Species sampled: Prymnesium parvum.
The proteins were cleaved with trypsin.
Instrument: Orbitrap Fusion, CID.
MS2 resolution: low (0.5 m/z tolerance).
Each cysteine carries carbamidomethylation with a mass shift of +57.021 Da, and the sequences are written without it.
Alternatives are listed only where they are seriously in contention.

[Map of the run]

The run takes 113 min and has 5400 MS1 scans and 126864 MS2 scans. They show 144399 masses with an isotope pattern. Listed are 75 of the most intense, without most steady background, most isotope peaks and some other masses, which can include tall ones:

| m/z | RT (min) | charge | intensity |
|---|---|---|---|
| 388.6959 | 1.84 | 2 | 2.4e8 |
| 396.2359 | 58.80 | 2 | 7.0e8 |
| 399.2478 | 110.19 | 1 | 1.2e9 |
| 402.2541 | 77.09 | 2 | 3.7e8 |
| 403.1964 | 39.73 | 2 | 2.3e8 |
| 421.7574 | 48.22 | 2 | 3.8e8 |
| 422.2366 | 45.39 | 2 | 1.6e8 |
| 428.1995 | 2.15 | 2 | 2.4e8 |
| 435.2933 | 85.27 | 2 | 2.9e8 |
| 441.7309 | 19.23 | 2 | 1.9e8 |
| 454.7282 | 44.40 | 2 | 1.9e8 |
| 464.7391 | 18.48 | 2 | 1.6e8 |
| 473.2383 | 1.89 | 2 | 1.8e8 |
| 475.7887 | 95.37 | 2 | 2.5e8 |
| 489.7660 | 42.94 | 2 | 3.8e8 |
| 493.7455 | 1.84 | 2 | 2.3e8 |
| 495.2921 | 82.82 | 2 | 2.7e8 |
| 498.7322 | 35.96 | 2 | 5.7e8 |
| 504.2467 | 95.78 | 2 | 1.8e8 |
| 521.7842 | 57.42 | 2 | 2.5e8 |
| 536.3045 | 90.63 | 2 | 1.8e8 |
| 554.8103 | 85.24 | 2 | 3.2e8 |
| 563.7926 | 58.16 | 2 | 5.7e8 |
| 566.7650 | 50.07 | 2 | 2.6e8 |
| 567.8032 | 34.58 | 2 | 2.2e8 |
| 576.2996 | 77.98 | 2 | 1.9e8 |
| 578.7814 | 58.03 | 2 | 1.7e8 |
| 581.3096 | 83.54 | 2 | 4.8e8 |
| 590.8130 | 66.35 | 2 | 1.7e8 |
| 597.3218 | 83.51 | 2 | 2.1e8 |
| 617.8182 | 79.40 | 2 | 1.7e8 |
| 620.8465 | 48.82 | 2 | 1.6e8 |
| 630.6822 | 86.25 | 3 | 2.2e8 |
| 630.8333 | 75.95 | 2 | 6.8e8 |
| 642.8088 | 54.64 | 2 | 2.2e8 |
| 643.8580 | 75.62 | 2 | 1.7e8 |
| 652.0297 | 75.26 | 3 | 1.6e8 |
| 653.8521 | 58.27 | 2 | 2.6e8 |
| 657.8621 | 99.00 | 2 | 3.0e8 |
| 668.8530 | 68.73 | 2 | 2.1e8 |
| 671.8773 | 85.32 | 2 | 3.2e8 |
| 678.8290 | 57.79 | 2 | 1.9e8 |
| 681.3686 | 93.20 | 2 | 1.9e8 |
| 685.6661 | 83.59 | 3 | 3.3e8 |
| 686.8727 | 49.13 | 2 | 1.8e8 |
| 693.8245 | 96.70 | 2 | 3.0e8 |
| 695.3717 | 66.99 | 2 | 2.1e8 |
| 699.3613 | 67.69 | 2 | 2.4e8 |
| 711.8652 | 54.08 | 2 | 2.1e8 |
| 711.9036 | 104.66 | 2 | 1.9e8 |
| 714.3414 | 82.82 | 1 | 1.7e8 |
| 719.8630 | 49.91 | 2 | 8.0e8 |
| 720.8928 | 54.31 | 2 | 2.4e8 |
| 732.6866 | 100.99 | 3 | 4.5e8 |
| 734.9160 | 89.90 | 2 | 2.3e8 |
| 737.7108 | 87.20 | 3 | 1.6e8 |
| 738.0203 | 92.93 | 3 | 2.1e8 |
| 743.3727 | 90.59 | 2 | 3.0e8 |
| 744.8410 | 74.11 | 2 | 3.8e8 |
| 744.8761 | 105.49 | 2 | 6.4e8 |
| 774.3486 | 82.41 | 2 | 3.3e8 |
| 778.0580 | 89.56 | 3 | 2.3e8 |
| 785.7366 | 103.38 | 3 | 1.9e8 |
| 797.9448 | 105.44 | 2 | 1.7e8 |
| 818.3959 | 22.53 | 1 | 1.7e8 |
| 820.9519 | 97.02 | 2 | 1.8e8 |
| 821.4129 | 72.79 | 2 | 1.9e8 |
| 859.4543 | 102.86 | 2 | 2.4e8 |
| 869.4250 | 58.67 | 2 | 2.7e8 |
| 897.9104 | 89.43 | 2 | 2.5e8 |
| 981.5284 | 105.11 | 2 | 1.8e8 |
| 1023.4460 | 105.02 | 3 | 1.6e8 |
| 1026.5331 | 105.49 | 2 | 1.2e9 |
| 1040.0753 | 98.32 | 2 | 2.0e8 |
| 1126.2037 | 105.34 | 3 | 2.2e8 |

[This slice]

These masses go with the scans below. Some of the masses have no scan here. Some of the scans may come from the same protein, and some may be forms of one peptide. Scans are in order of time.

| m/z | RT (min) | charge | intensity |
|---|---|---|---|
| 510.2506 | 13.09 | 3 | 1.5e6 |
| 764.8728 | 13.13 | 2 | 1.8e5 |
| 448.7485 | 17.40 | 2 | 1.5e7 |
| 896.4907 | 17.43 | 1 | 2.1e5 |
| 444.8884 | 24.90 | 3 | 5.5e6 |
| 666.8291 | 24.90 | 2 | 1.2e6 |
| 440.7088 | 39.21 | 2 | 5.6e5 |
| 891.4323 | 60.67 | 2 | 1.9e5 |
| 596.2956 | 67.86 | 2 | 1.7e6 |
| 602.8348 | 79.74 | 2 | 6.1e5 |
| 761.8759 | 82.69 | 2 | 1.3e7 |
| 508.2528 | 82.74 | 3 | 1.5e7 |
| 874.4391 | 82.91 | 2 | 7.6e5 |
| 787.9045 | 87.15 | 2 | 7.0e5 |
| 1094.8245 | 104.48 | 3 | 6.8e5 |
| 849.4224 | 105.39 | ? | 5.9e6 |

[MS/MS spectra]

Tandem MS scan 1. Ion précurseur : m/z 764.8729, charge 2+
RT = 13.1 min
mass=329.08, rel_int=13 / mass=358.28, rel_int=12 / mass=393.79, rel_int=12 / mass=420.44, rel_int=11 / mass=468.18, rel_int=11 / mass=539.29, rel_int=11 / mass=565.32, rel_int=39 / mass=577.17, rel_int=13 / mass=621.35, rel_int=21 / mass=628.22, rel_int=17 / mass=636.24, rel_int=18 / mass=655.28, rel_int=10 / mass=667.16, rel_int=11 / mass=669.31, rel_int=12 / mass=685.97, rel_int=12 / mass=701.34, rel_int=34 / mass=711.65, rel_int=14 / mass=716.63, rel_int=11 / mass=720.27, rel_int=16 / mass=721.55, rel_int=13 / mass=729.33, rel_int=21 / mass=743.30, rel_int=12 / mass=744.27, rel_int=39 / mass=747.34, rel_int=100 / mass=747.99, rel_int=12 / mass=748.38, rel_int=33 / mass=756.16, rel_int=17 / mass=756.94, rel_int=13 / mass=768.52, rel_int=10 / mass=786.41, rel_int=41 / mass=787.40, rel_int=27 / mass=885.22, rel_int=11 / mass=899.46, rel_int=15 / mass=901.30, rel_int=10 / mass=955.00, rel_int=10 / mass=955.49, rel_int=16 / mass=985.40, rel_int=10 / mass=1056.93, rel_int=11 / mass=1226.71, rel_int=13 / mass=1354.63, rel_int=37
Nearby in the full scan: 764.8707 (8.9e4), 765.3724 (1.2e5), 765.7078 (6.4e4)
Hits: {"AAQSGAAADRPAASER": 0.90}
Source protein: EF-hand domain-containing protein (AB1Y20_001298, A0AB34K7X4)
Interpreted peaks: 786.41 [y7] | 1354.63 [b15] | 787.40 [y7 13C] | 729.33 [y15^2] | 628.22 [b8] | 756.16 [precursor-H2O^2] | 955.49 [y9-NH3] | 899.46 [b10] | 358.28 [b4] | 743.30 [b9] | 539.29 [b7-H2O] | 468.18 [b6-H2O] | 901.30 [y8]

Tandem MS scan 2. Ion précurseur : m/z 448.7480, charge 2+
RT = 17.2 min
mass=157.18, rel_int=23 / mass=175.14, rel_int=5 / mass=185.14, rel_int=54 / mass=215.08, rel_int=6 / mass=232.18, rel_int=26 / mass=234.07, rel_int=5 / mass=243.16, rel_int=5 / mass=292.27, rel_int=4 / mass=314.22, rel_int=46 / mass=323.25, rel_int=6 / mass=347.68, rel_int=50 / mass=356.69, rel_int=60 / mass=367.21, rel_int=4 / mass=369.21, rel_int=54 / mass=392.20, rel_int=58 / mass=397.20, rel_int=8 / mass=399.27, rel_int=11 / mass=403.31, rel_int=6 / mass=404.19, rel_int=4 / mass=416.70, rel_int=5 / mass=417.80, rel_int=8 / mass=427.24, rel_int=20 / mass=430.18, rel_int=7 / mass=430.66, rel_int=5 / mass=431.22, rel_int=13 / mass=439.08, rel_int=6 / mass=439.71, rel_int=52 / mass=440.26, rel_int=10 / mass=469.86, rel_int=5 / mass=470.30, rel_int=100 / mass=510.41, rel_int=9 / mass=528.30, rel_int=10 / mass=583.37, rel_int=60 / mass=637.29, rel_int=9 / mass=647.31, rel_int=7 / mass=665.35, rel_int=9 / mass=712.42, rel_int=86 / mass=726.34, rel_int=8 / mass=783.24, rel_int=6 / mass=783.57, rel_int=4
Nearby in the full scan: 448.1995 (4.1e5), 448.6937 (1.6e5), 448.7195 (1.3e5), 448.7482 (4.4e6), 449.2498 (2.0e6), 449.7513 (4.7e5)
Hits: {"LAELTHGR": 0.99}
Source protein: Uncharacterized protein (AB1Y20_009329, A0AB34K0E6)
Interpreted peaks: 470.30 [y4] | 712.42 [y6] | 583.37 [y5] | 356.69 [y6^2] | 392.20 [y7^2] | 185.14 [b2] | 369.21 [y3] | 439.71 [precursor-H2O^2] | 314.22 [b3] | 232.18 [y2] | 157.18 [a2] | 427.24 [b4] | 399.27 [a4] | 528.30 [b5] | 510.41 [b5-H2O] | 665.35 [b6] | 647.31 [b6-H2O] | 215.08 [y2-NH3] | 175.14 [y1] | 292.27 [y5^2] | 783.57 [y7]

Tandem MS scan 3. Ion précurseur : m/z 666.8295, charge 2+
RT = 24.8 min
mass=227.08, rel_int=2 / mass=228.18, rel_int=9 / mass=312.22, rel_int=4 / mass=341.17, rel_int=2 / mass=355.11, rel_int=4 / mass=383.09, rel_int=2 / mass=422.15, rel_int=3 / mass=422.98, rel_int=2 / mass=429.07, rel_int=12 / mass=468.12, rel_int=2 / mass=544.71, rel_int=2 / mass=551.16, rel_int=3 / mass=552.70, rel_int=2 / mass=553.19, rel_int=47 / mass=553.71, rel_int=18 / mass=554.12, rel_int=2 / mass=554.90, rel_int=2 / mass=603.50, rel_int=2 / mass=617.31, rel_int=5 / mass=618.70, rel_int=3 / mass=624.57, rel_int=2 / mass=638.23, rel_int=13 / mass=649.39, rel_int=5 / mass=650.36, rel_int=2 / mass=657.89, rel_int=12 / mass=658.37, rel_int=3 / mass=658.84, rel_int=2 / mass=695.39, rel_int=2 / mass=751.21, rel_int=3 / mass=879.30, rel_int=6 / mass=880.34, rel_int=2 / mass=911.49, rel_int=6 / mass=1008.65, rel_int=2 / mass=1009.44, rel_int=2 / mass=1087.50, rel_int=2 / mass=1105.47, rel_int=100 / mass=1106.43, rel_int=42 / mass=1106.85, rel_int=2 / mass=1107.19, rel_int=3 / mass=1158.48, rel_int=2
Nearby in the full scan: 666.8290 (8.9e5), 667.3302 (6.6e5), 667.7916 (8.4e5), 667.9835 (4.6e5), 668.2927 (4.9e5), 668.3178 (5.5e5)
Hits: {"VKPEQLSESCR": 0.99}
Source protein: Uncharacterized protein (AB1Y20_009951, A0AB34K5Z0)
Interpreted peaks: 1105.47 [y9] | 553.19 [y9^2] | 1106.43 [y9 13C] | 638.23 [y5] | 657.89 [precursor-H2O^2] | 228.18 [b2] | 879.30 [y7] | 911.49 [b8] | 617.31 [y10^2] | 422.15 [y3] | 551.16 [y4] | 751.21 [y6] | 1087.50 [y9-H2O] | 1158.48 [b10] | 880.34 [y7 13C] | 695.39 [b6]

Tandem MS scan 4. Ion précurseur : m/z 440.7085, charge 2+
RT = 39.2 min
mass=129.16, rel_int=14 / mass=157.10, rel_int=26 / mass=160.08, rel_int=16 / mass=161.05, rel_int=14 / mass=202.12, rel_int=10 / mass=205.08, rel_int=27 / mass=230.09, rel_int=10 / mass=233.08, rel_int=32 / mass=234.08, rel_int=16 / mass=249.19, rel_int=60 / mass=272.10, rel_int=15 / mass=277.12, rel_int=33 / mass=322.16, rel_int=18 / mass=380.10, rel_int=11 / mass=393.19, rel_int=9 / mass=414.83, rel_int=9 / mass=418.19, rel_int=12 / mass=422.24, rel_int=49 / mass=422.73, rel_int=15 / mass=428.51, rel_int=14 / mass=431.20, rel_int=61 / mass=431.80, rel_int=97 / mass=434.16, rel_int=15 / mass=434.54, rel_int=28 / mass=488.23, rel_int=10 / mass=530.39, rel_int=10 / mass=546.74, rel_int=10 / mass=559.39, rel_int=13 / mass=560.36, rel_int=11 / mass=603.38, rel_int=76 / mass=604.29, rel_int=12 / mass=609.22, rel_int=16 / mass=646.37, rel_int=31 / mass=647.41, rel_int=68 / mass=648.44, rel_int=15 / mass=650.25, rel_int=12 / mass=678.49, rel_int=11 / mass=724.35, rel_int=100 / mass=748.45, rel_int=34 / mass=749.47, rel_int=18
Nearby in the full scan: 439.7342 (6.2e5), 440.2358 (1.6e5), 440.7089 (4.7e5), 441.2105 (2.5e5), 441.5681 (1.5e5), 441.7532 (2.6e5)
Hits: {"GVDDTAFR": 0.95}
Source protein: SET domain-containing protein (AB1Y20_003132, A0AB34JB25)
Interpreted peaks: 724.35 [y6] | 431.80 [precursor-H2O^2] | 157.10 [b2] | 322.16 [y2] | 609.22 [y5] | 272.10 [b3] | 129.16 [a2] | 488.23 [b5] | 393.19 [y3]

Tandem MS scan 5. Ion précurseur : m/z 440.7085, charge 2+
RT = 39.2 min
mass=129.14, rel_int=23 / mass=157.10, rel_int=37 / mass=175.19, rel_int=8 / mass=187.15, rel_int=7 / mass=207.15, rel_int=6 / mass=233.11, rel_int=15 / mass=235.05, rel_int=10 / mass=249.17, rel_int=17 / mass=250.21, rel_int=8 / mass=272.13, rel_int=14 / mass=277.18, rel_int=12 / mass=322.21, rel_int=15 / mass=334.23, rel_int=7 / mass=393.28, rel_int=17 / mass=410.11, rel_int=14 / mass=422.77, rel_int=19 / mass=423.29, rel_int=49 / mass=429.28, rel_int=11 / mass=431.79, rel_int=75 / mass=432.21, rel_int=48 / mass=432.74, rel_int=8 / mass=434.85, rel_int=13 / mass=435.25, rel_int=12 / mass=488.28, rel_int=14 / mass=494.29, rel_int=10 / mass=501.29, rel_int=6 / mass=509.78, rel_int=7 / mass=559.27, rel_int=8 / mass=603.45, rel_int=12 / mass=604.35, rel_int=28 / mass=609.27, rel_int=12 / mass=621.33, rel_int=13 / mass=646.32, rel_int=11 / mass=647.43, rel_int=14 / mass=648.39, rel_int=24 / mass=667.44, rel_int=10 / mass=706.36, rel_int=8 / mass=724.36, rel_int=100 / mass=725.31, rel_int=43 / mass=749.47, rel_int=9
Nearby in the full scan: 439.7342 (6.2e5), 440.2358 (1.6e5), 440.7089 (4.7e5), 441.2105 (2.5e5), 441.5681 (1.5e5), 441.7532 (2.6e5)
Same precursor as scan 4 and at about the same time. The peaks in common include scan 4's b2, b3, b5, y2, y3, y5 and y6.
Hits: {"GVDDTAFR": 0.99}
Source protein: SET domain-containing protein (AB1Y20_003132, A0AB34JB25)
Interpreted peaks: 724.36 [y6] | 431.79 [precursor-H2O^2] | 725.31 [y6 13C] | 157.10 [b2] | 129.14 [a2] | 393.28 [y3] | 322.21 [y2] | 488.28 [b5] | 272.13 [b3] | 609.27 [y5] | 494.29 [y4] | 559.27 [b6] | 175.19 [y1]

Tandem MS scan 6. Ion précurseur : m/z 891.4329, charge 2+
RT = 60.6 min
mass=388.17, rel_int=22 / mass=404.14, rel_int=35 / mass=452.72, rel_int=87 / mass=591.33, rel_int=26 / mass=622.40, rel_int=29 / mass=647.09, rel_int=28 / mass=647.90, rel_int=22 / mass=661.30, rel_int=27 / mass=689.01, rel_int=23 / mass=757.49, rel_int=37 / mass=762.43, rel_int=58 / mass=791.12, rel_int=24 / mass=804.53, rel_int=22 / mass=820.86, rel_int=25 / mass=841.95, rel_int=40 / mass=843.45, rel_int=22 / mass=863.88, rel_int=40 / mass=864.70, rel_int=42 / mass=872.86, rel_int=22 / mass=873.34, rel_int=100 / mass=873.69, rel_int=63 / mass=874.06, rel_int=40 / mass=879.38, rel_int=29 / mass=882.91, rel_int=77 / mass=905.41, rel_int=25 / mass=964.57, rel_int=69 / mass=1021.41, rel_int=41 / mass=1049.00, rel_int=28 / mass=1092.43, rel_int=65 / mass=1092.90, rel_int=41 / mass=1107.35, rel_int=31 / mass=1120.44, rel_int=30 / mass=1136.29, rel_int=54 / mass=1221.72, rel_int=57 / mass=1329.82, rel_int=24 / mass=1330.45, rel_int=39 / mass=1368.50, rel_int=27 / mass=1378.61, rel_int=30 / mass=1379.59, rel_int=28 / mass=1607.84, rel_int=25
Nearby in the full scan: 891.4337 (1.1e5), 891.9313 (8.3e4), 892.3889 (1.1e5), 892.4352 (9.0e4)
Hits: {"VVGSAFEGATTDGSVTQR": 0.99}
Source protein: Phospholipid scramblase (AB1Y20_009098, A0AB34K379)
Interpreted peaks: 882.91 [precursor-H2O^2] | 964.57 [y9] | 1092.43 [y11] | 762.43 [y7] | 1221.72 [y12] | 841.95 [y17^2] | 404.14 [y3] | 1378.61 [b15] | 1379.59 [b15 13C] | 1368.50 [y13] | 1607.84 [b17]

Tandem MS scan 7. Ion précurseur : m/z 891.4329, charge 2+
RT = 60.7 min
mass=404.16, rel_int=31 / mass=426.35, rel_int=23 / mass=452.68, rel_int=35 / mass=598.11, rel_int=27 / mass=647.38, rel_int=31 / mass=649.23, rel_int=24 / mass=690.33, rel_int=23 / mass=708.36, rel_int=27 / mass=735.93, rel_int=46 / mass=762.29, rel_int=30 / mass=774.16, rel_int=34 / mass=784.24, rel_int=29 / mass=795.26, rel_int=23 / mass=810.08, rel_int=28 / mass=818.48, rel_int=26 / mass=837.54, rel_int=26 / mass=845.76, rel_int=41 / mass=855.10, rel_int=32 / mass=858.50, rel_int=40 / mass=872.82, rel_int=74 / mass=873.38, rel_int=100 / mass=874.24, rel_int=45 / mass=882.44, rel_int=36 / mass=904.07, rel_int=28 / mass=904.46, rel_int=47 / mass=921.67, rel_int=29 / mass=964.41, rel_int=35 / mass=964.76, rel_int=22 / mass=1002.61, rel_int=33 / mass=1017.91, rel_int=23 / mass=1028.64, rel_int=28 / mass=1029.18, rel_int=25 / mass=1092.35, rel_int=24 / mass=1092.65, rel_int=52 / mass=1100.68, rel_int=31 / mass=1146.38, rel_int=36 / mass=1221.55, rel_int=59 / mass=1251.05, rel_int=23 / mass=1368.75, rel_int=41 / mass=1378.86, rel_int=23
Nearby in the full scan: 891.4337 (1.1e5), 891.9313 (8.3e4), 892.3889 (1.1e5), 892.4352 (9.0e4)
Same precursor as scan 6 and at about the same time. The peaks in common include that scan's b15, y3, y7, y9, y11, y12 and y13.
Hits: {"VVGSAFEGATTDGSVTQR": 0.90}
Source protein: Phospholipid scramblase (AB1Y20_009098, A0AB34K379)
Interpreted peaks: 1221.55 [y12] | 1092.65 [y11] | 1368.75 [y13] | 882.44 [precursor-H2O^2] | 964.41 [y9] | 647.38 [y6] | 404.16 [y3] | 762.29 [y7] | 818.48 [b9] | 1378.86 [b15] | 690.33 [b7]

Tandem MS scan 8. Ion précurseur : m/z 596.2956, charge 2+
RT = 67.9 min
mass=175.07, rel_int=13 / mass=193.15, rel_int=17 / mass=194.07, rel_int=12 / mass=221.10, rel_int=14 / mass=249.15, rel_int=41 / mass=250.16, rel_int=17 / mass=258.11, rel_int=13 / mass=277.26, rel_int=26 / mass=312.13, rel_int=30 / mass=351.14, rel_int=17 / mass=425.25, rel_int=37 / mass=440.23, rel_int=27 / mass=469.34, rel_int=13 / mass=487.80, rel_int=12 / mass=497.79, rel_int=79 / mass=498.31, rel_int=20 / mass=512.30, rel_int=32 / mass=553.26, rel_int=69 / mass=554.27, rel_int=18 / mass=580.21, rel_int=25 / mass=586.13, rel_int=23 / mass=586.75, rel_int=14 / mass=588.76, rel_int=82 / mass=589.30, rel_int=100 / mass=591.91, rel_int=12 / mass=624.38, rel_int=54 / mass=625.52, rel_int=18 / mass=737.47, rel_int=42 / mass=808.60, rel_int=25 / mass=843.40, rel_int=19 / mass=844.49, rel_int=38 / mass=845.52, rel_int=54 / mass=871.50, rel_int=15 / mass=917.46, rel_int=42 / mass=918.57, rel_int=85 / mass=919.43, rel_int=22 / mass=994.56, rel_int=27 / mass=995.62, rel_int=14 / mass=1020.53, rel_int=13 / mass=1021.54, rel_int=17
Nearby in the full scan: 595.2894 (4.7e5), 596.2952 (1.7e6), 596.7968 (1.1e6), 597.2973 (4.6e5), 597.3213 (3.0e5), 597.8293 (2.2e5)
Hits: not identified

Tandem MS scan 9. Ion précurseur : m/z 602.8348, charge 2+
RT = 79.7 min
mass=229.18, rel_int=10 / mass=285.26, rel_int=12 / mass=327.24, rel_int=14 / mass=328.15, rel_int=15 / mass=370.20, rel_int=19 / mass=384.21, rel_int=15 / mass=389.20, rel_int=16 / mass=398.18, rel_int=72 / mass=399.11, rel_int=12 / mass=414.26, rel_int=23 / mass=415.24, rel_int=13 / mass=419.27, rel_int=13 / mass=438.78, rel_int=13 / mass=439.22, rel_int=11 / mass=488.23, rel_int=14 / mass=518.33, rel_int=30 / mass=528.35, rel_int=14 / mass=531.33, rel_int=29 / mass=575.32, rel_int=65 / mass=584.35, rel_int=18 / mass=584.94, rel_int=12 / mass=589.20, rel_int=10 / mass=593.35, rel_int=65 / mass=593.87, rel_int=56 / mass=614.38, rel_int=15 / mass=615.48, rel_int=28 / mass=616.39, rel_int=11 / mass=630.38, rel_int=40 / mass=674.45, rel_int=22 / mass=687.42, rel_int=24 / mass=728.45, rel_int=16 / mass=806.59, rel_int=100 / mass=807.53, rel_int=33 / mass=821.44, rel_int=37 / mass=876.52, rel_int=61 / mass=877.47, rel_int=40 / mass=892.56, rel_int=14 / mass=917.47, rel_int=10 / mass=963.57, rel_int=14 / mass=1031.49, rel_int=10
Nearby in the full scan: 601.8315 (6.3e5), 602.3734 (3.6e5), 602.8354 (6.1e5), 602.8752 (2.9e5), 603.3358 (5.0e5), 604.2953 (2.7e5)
Hits: {"AAVAAFVGETIR": 0.99}
Source protein: EF-hand domain-containing protein (AB1Y20_001298, A0AB34K7X4)
Interpreted peaks: 575.32 [y5] | 593.35 [precursor-H2O^2] | 630.38 [b7] | 821.44 [y7] | 518.33 [y4] | 531.33 [b6] | 687.42 [b8] | 674.45 [y6] | 389.20 [y3] | 384.21 [b5] | 963.57 [y9] | 892.56 [y8] | 285.26 [a4] | 917.47 [b10]

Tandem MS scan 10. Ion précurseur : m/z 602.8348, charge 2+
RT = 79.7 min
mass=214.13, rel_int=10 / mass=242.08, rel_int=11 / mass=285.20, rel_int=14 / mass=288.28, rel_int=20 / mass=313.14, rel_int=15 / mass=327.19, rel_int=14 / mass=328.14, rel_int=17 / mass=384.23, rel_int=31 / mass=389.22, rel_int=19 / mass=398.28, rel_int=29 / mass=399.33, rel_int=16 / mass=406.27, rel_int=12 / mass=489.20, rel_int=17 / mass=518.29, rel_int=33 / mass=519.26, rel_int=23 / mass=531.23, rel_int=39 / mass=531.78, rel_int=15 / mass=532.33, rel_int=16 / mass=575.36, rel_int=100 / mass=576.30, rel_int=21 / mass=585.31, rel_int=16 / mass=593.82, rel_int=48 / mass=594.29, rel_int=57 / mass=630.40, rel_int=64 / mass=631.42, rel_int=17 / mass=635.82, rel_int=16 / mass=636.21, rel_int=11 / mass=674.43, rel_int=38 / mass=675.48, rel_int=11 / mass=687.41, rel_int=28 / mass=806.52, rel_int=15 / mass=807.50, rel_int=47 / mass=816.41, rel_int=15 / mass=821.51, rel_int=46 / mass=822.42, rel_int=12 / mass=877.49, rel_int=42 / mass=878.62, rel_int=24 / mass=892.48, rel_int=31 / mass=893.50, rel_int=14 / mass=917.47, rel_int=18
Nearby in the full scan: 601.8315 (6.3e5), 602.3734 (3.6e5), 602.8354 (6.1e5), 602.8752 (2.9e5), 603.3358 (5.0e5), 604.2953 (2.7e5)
Same precursor as scan 9 and at about the same time. Shared peaks include scan 9's b8, b10, y3, y4, y5, y6, y7 and y8.
Hits: {"AAVAAFVGETIR": 0.99}
Source protein: EF-hand domain-containing protein (AB1Y20_001298, A0AB34K7X4)
Interpreted peaks: 575.36 [y5] | 630.40 [b7] | 593.82 [precursor-H2O^2] | 821.51 [y7] | 531.23 [b6] | 674.43 [y6] | 518.29 [y4] | 384.23 [b5] | 892.48 [y8] | 687.41 [b8] | 576.30 [y5 13C] | 288.28 [y2] | 389.22 [y3] | 917.47 [b10] | 631.42 [b7 13C] | 531.78 [y10^2] | 313.14 [b4] | 816.41 [b9] | 893.50 [y8 13C] | 285.20 [a4] | 822.42 [y7 13C] | 675.48 [y6 13C] | 242.08 [b3] | 214.13 [a3]

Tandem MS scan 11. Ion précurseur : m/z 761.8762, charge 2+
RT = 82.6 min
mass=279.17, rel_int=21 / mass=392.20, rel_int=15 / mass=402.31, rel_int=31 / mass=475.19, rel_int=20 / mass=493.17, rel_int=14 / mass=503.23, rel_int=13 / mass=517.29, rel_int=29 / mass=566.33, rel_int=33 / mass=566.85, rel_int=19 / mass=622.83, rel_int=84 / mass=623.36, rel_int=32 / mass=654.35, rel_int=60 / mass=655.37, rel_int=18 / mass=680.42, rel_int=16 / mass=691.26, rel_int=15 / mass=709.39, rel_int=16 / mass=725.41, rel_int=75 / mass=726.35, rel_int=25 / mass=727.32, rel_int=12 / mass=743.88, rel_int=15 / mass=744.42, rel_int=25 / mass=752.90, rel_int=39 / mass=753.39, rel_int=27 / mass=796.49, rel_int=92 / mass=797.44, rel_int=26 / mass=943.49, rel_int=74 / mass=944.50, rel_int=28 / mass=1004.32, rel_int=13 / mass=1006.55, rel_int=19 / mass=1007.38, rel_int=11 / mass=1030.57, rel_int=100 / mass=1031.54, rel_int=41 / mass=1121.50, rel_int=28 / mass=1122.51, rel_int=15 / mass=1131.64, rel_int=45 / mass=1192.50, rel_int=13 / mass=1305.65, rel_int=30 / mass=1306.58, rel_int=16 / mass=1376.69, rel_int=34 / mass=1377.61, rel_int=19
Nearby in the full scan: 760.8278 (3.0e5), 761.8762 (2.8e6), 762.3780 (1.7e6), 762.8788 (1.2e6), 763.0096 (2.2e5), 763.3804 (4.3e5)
Hits: {"YDLTSFAAHDALAK": 0.99}
Source protein: Uncharacterized protein (AB1Y20_009329, A0AB34K0E6)
Interpreted peaks: 1030.57 [y10] | 796.49 [y8] | 622.83 [y12^2] | 725.41 [y7] | 943.49 [y9] | 654.35 [y6] | 1131.64 [y11] | 1031.54 [y10 13C] | 752.90 [precursor-H2O^2] | 1376.69 [b13] | 566.33 [y11^2] | 402.31 [y4] | 1305.65 [b12] | 517.29 [y5] | 1121.50 [b10] | 944.50 [y9 13C] | 797.44 [y8 13C] | 726.35 [y7 13C] | 279.17 [b2] | 475.19 [b4-H2O] | 1377.61 [b13 13C] | 1006.55 [b9] | 655.37 [y6 13C] | 1306.58 [b12 13C] | 680.42 [y13^2] | 709.39 [b6-H2O] | 392.20 [b3] | 1122.51 [b10 13C] | 493.17 [b4] | 1192.50 [b11] | 727.32 [b6] | 1007.38 [b9 13C]

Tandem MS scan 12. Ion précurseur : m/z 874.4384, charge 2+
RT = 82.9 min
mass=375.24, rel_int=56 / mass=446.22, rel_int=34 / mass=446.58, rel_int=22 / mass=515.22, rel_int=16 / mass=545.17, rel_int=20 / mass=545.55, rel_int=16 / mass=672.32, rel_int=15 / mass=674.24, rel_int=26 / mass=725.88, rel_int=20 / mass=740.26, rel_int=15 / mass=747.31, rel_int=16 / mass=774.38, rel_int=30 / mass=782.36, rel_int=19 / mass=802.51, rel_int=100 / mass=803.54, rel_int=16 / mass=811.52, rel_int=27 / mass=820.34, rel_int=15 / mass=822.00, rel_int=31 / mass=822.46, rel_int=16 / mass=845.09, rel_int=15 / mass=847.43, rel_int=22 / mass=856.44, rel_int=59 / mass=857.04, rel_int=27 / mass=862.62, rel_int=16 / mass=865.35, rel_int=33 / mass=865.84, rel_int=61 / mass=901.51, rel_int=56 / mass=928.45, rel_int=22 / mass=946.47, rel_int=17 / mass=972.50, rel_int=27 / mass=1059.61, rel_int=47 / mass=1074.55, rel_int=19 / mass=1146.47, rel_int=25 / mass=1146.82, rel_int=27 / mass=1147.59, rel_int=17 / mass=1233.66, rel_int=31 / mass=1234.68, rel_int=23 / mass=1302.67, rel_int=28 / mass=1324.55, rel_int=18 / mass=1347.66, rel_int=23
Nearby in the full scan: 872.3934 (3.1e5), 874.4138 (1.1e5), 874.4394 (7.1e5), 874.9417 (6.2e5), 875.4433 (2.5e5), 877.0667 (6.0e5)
Hits: {"EALSNSSSAVQEVASLR": 0.99}
Source protein: GRIP domain-containing protein (AB1Y20_012195, A0AB34IRF5)
Interpreted peaks: 802.51 [y7] | 865.84 [precursor-H2O^2] | 375.24 [y3] | 901.51 [y8] | 1059.61 [y10] | 446.22 [y4] | 1233.66 [y12] | 774.38 [y15^2] | 1302.67 [b13] | 972.50 [y9] | 674.24 [y6 or y13^2] | 1146.47 [y11] | 1234.68 [y12 13C] | 1347.66 [y13] | 847.43 [b9] | 928.45 [b10-H2O] | 1074.55 [b11] | 946.47 [b10] | 803.54 [y7 13C] | 515.22 [b5] | 672.32 [b7-NH3]

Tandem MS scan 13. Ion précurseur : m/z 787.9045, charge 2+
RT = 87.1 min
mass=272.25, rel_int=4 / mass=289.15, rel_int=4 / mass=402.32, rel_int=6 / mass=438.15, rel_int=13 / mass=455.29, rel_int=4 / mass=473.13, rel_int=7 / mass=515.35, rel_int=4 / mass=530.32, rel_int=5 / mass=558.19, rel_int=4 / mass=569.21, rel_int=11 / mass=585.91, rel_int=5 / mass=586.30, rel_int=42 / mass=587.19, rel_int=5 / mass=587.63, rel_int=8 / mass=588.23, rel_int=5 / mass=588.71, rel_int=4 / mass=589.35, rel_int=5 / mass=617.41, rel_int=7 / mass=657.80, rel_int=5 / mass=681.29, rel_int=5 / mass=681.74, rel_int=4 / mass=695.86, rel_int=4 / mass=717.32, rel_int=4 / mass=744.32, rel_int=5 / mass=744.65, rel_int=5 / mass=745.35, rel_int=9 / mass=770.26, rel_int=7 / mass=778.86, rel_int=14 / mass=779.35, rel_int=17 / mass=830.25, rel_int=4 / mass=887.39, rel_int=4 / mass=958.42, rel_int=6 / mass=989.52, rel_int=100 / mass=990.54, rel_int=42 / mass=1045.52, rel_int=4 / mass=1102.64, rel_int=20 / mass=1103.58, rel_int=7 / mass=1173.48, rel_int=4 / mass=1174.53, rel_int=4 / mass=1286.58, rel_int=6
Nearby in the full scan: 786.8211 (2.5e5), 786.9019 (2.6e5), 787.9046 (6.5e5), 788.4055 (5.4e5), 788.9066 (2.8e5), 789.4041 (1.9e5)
Hits: {"AAAMQLPFQSQINR": 0.99}
Source protein: EF-hand domain-containing protein (AB1Y20_001298, A0AB34K7X4)
Interpreted peaks: 989.52 [y8] | 990.54 [y8 13C] | 586.30 [b6] | 1102.64 [y9] | 778.86 [precursor-H2O^2] | 438.15 [y7-H2O^2 or y7-NH3^2] | 569.21 [b6-NH3] | 745.35 [y6] | 1103.58 [y9 13C] | 473.13 [b5] | 617.41 [y5] | 402.32 [y3] | 958.42 [b9] | 1286.58 [b12] | 681.29 [y11^2] | 530.32 [y4] | 587.19 [b6 13C] | 289.15 [y2] | 1045.52 [b10] | 455.29 [b5-H2O] | 272.25 [y2-NH3] | 1173.48 [b11] | 558.19 [a6] | 830.25 [b8]

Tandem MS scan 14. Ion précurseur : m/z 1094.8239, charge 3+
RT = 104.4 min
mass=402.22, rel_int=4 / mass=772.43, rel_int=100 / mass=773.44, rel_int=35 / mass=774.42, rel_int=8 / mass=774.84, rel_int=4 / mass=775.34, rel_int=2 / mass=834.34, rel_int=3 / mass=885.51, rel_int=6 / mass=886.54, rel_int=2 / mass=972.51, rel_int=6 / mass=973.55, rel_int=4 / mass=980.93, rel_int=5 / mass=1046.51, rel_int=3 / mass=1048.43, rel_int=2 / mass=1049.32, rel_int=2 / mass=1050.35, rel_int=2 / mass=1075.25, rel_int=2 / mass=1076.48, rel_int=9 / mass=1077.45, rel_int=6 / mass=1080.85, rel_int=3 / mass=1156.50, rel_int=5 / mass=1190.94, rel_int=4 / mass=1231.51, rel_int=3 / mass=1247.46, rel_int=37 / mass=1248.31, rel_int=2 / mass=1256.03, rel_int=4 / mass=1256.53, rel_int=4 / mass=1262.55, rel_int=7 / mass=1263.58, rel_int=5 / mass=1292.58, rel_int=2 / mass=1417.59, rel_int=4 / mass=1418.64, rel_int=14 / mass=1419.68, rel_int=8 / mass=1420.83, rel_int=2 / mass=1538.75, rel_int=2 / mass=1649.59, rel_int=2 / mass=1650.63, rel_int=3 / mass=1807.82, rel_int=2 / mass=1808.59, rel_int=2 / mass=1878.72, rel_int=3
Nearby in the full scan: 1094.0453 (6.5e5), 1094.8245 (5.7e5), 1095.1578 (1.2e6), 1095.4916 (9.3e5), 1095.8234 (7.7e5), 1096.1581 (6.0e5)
Hits: {"VITACSSDLEGEGVCASAAMDGESIPCLVQR": 0.90}
Source protein: Uncharacterized protein (AB1Y20_009951, A0AB34K5Z0)
Interpreted peaks: 772.43 [y6] | 1247.46 [b25-H2O^2] | 773.44 [y6 13C] | 1418.64 [b14] | 1076.48 [b10] | 1419.68 [b14 13C] | 1262.55 [b12] | 972.51 [y8] | 1077.45 [b10 13C] | 885.51 [y7] | 1263.58 [b12 13C] | 402.22 [y3] | 1256.03 [b25^2] | 834.34 [b8] | 1878.72 [b19] | 1650.63 [b16 13C] | 1649.59 [b16] | 1048.43 [a10] | 886.54 [y7 13C] | 1807.82 [b18]

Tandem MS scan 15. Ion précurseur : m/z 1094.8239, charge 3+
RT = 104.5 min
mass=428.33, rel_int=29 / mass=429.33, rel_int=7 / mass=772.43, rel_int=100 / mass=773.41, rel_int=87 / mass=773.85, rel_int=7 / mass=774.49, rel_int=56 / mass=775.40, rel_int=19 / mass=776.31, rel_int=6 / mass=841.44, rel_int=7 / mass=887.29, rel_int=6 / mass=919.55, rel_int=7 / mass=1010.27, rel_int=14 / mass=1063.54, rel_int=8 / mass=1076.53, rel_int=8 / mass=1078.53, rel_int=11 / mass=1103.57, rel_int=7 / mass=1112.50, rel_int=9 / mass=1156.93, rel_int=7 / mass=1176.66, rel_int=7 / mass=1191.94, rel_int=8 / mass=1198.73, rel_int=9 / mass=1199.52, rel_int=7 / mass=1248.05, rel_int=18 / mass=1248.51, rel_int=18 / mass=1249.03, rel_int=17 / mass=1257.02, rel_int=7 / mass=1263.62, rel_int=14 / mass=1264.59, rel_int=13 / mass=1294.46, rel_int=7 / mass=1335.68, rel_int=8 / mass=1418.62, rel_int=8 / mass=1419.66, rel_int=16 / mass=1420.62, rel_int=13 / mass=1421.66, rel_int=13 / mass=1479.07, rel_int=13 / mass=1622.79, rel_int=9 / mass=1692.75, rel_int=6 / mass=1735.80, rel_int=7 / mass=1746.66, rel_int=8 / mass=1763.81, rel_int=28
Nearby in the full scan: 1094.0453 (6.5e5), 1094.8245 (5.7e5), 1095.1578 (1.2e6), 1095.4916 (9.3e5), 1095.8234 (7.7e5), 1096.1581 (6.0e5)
The same precursor as scan 14 and at about the same time. The peaks in common include scan 14's b10, b14 and y6.
Hits: {"VITACSSDLEGEGVCASAAMDGESIPCLVQR": 0.60}
Source protein: Uncharacterized protein (AB1Y20_009951, A0AB34K5Z0), if the peptide is right
Interpreted peaks: 772.43 [y6] | 1076.53 [b10] | 1418.62 [b14] | 773.85 [y14^2] | 919.55 [a9]

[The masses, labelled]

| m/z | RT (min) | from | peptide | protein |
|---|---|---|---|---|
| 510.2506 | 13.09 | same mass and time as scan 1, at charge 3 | AAQSGAAADRPAASER | EF-hand domain-containing protein (A0AB34K7X4) |
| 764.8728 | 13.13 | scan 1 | AAQSGAAADRPAASER | EF-hand domain-containing protein (A0AB34K7X4) |
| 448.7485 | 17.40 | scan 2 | LAELTHGR | Uncharacterized protein (A0AB34K0E6) |
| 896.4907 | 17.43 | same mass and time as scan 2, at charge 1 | LAELTHGR | Uncharacterized protein (A0AB34K0E6) |
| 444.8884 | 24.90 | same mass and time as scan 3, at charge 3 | VKPEQLSESCR | Uncharacterized protein (A0AB34K5Z0) |
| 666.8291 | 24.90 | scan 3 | VKPEQLSESCR | Uncharacterized protein (A0AB34K5Z0) |
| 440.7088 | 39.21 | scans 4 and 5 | GVDDTAFR | SET domain-containing protein (A0AB34JB25) |
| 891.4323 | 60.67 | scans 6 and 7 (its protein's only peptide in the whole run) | VVGSAFEGATTDGSVTQR | Phospholipid scramblase (A0AB34K379) (rests on one peptide) |
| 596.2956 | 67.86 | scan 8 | unlabelled | - |
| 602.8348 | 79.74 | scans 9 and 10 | AAVAAFVGETIR | EF-hand domain-containing protein (A0AB34K7X4) |
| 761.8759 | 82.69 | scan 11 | YDLTSFAAHDALAK | Uncharacterized protein (A0AB34K0E6) |
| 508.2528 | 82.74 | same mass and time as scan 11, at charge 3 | YDLTSFAAHDALAK | Uncharacterized protein (A0AB34K0E6) |
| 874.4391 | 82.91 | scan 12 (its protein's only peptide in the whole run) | EALSNSSSAVQEVASLR | GRIP domain-containing protein (A0AB34IRF5) (rests on one peptide) |
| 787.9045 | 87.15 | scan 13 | AAAMQLPFQSQINR | EF-hand domain-containing protein (A0AB34K7X4) |
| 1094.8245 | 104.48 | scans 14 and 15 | VITACSSDLEGEGVCASAAMDGESIPCLVQR | Uncharacterized protein (A0AB34K5Z0) |
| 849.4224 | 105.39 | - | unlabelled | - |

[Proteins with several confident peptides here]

- Scans 1, 9, 10 and 13: 3 peptides of EF-hand domain-containing protein (AB1Y20_001298, A0AB34K7X4). These scans cover residues 168-179, 213-228 and 255-268 of its 346 residues.
- Scans 2 and 11: 2 peptides of Uncharacterized protein (AB1Y20_009329, A0AB34K0E6). These scans cover residues 101-114 and 166-173 of its 202 residues.
- Scans 3 and 14: 2 peptides of Uncharacterized protein (AB1Y20_009951, A0AB34K5Z0). These scans cover residues 144-185 of its 323 residues. Scan 15 may belong here too.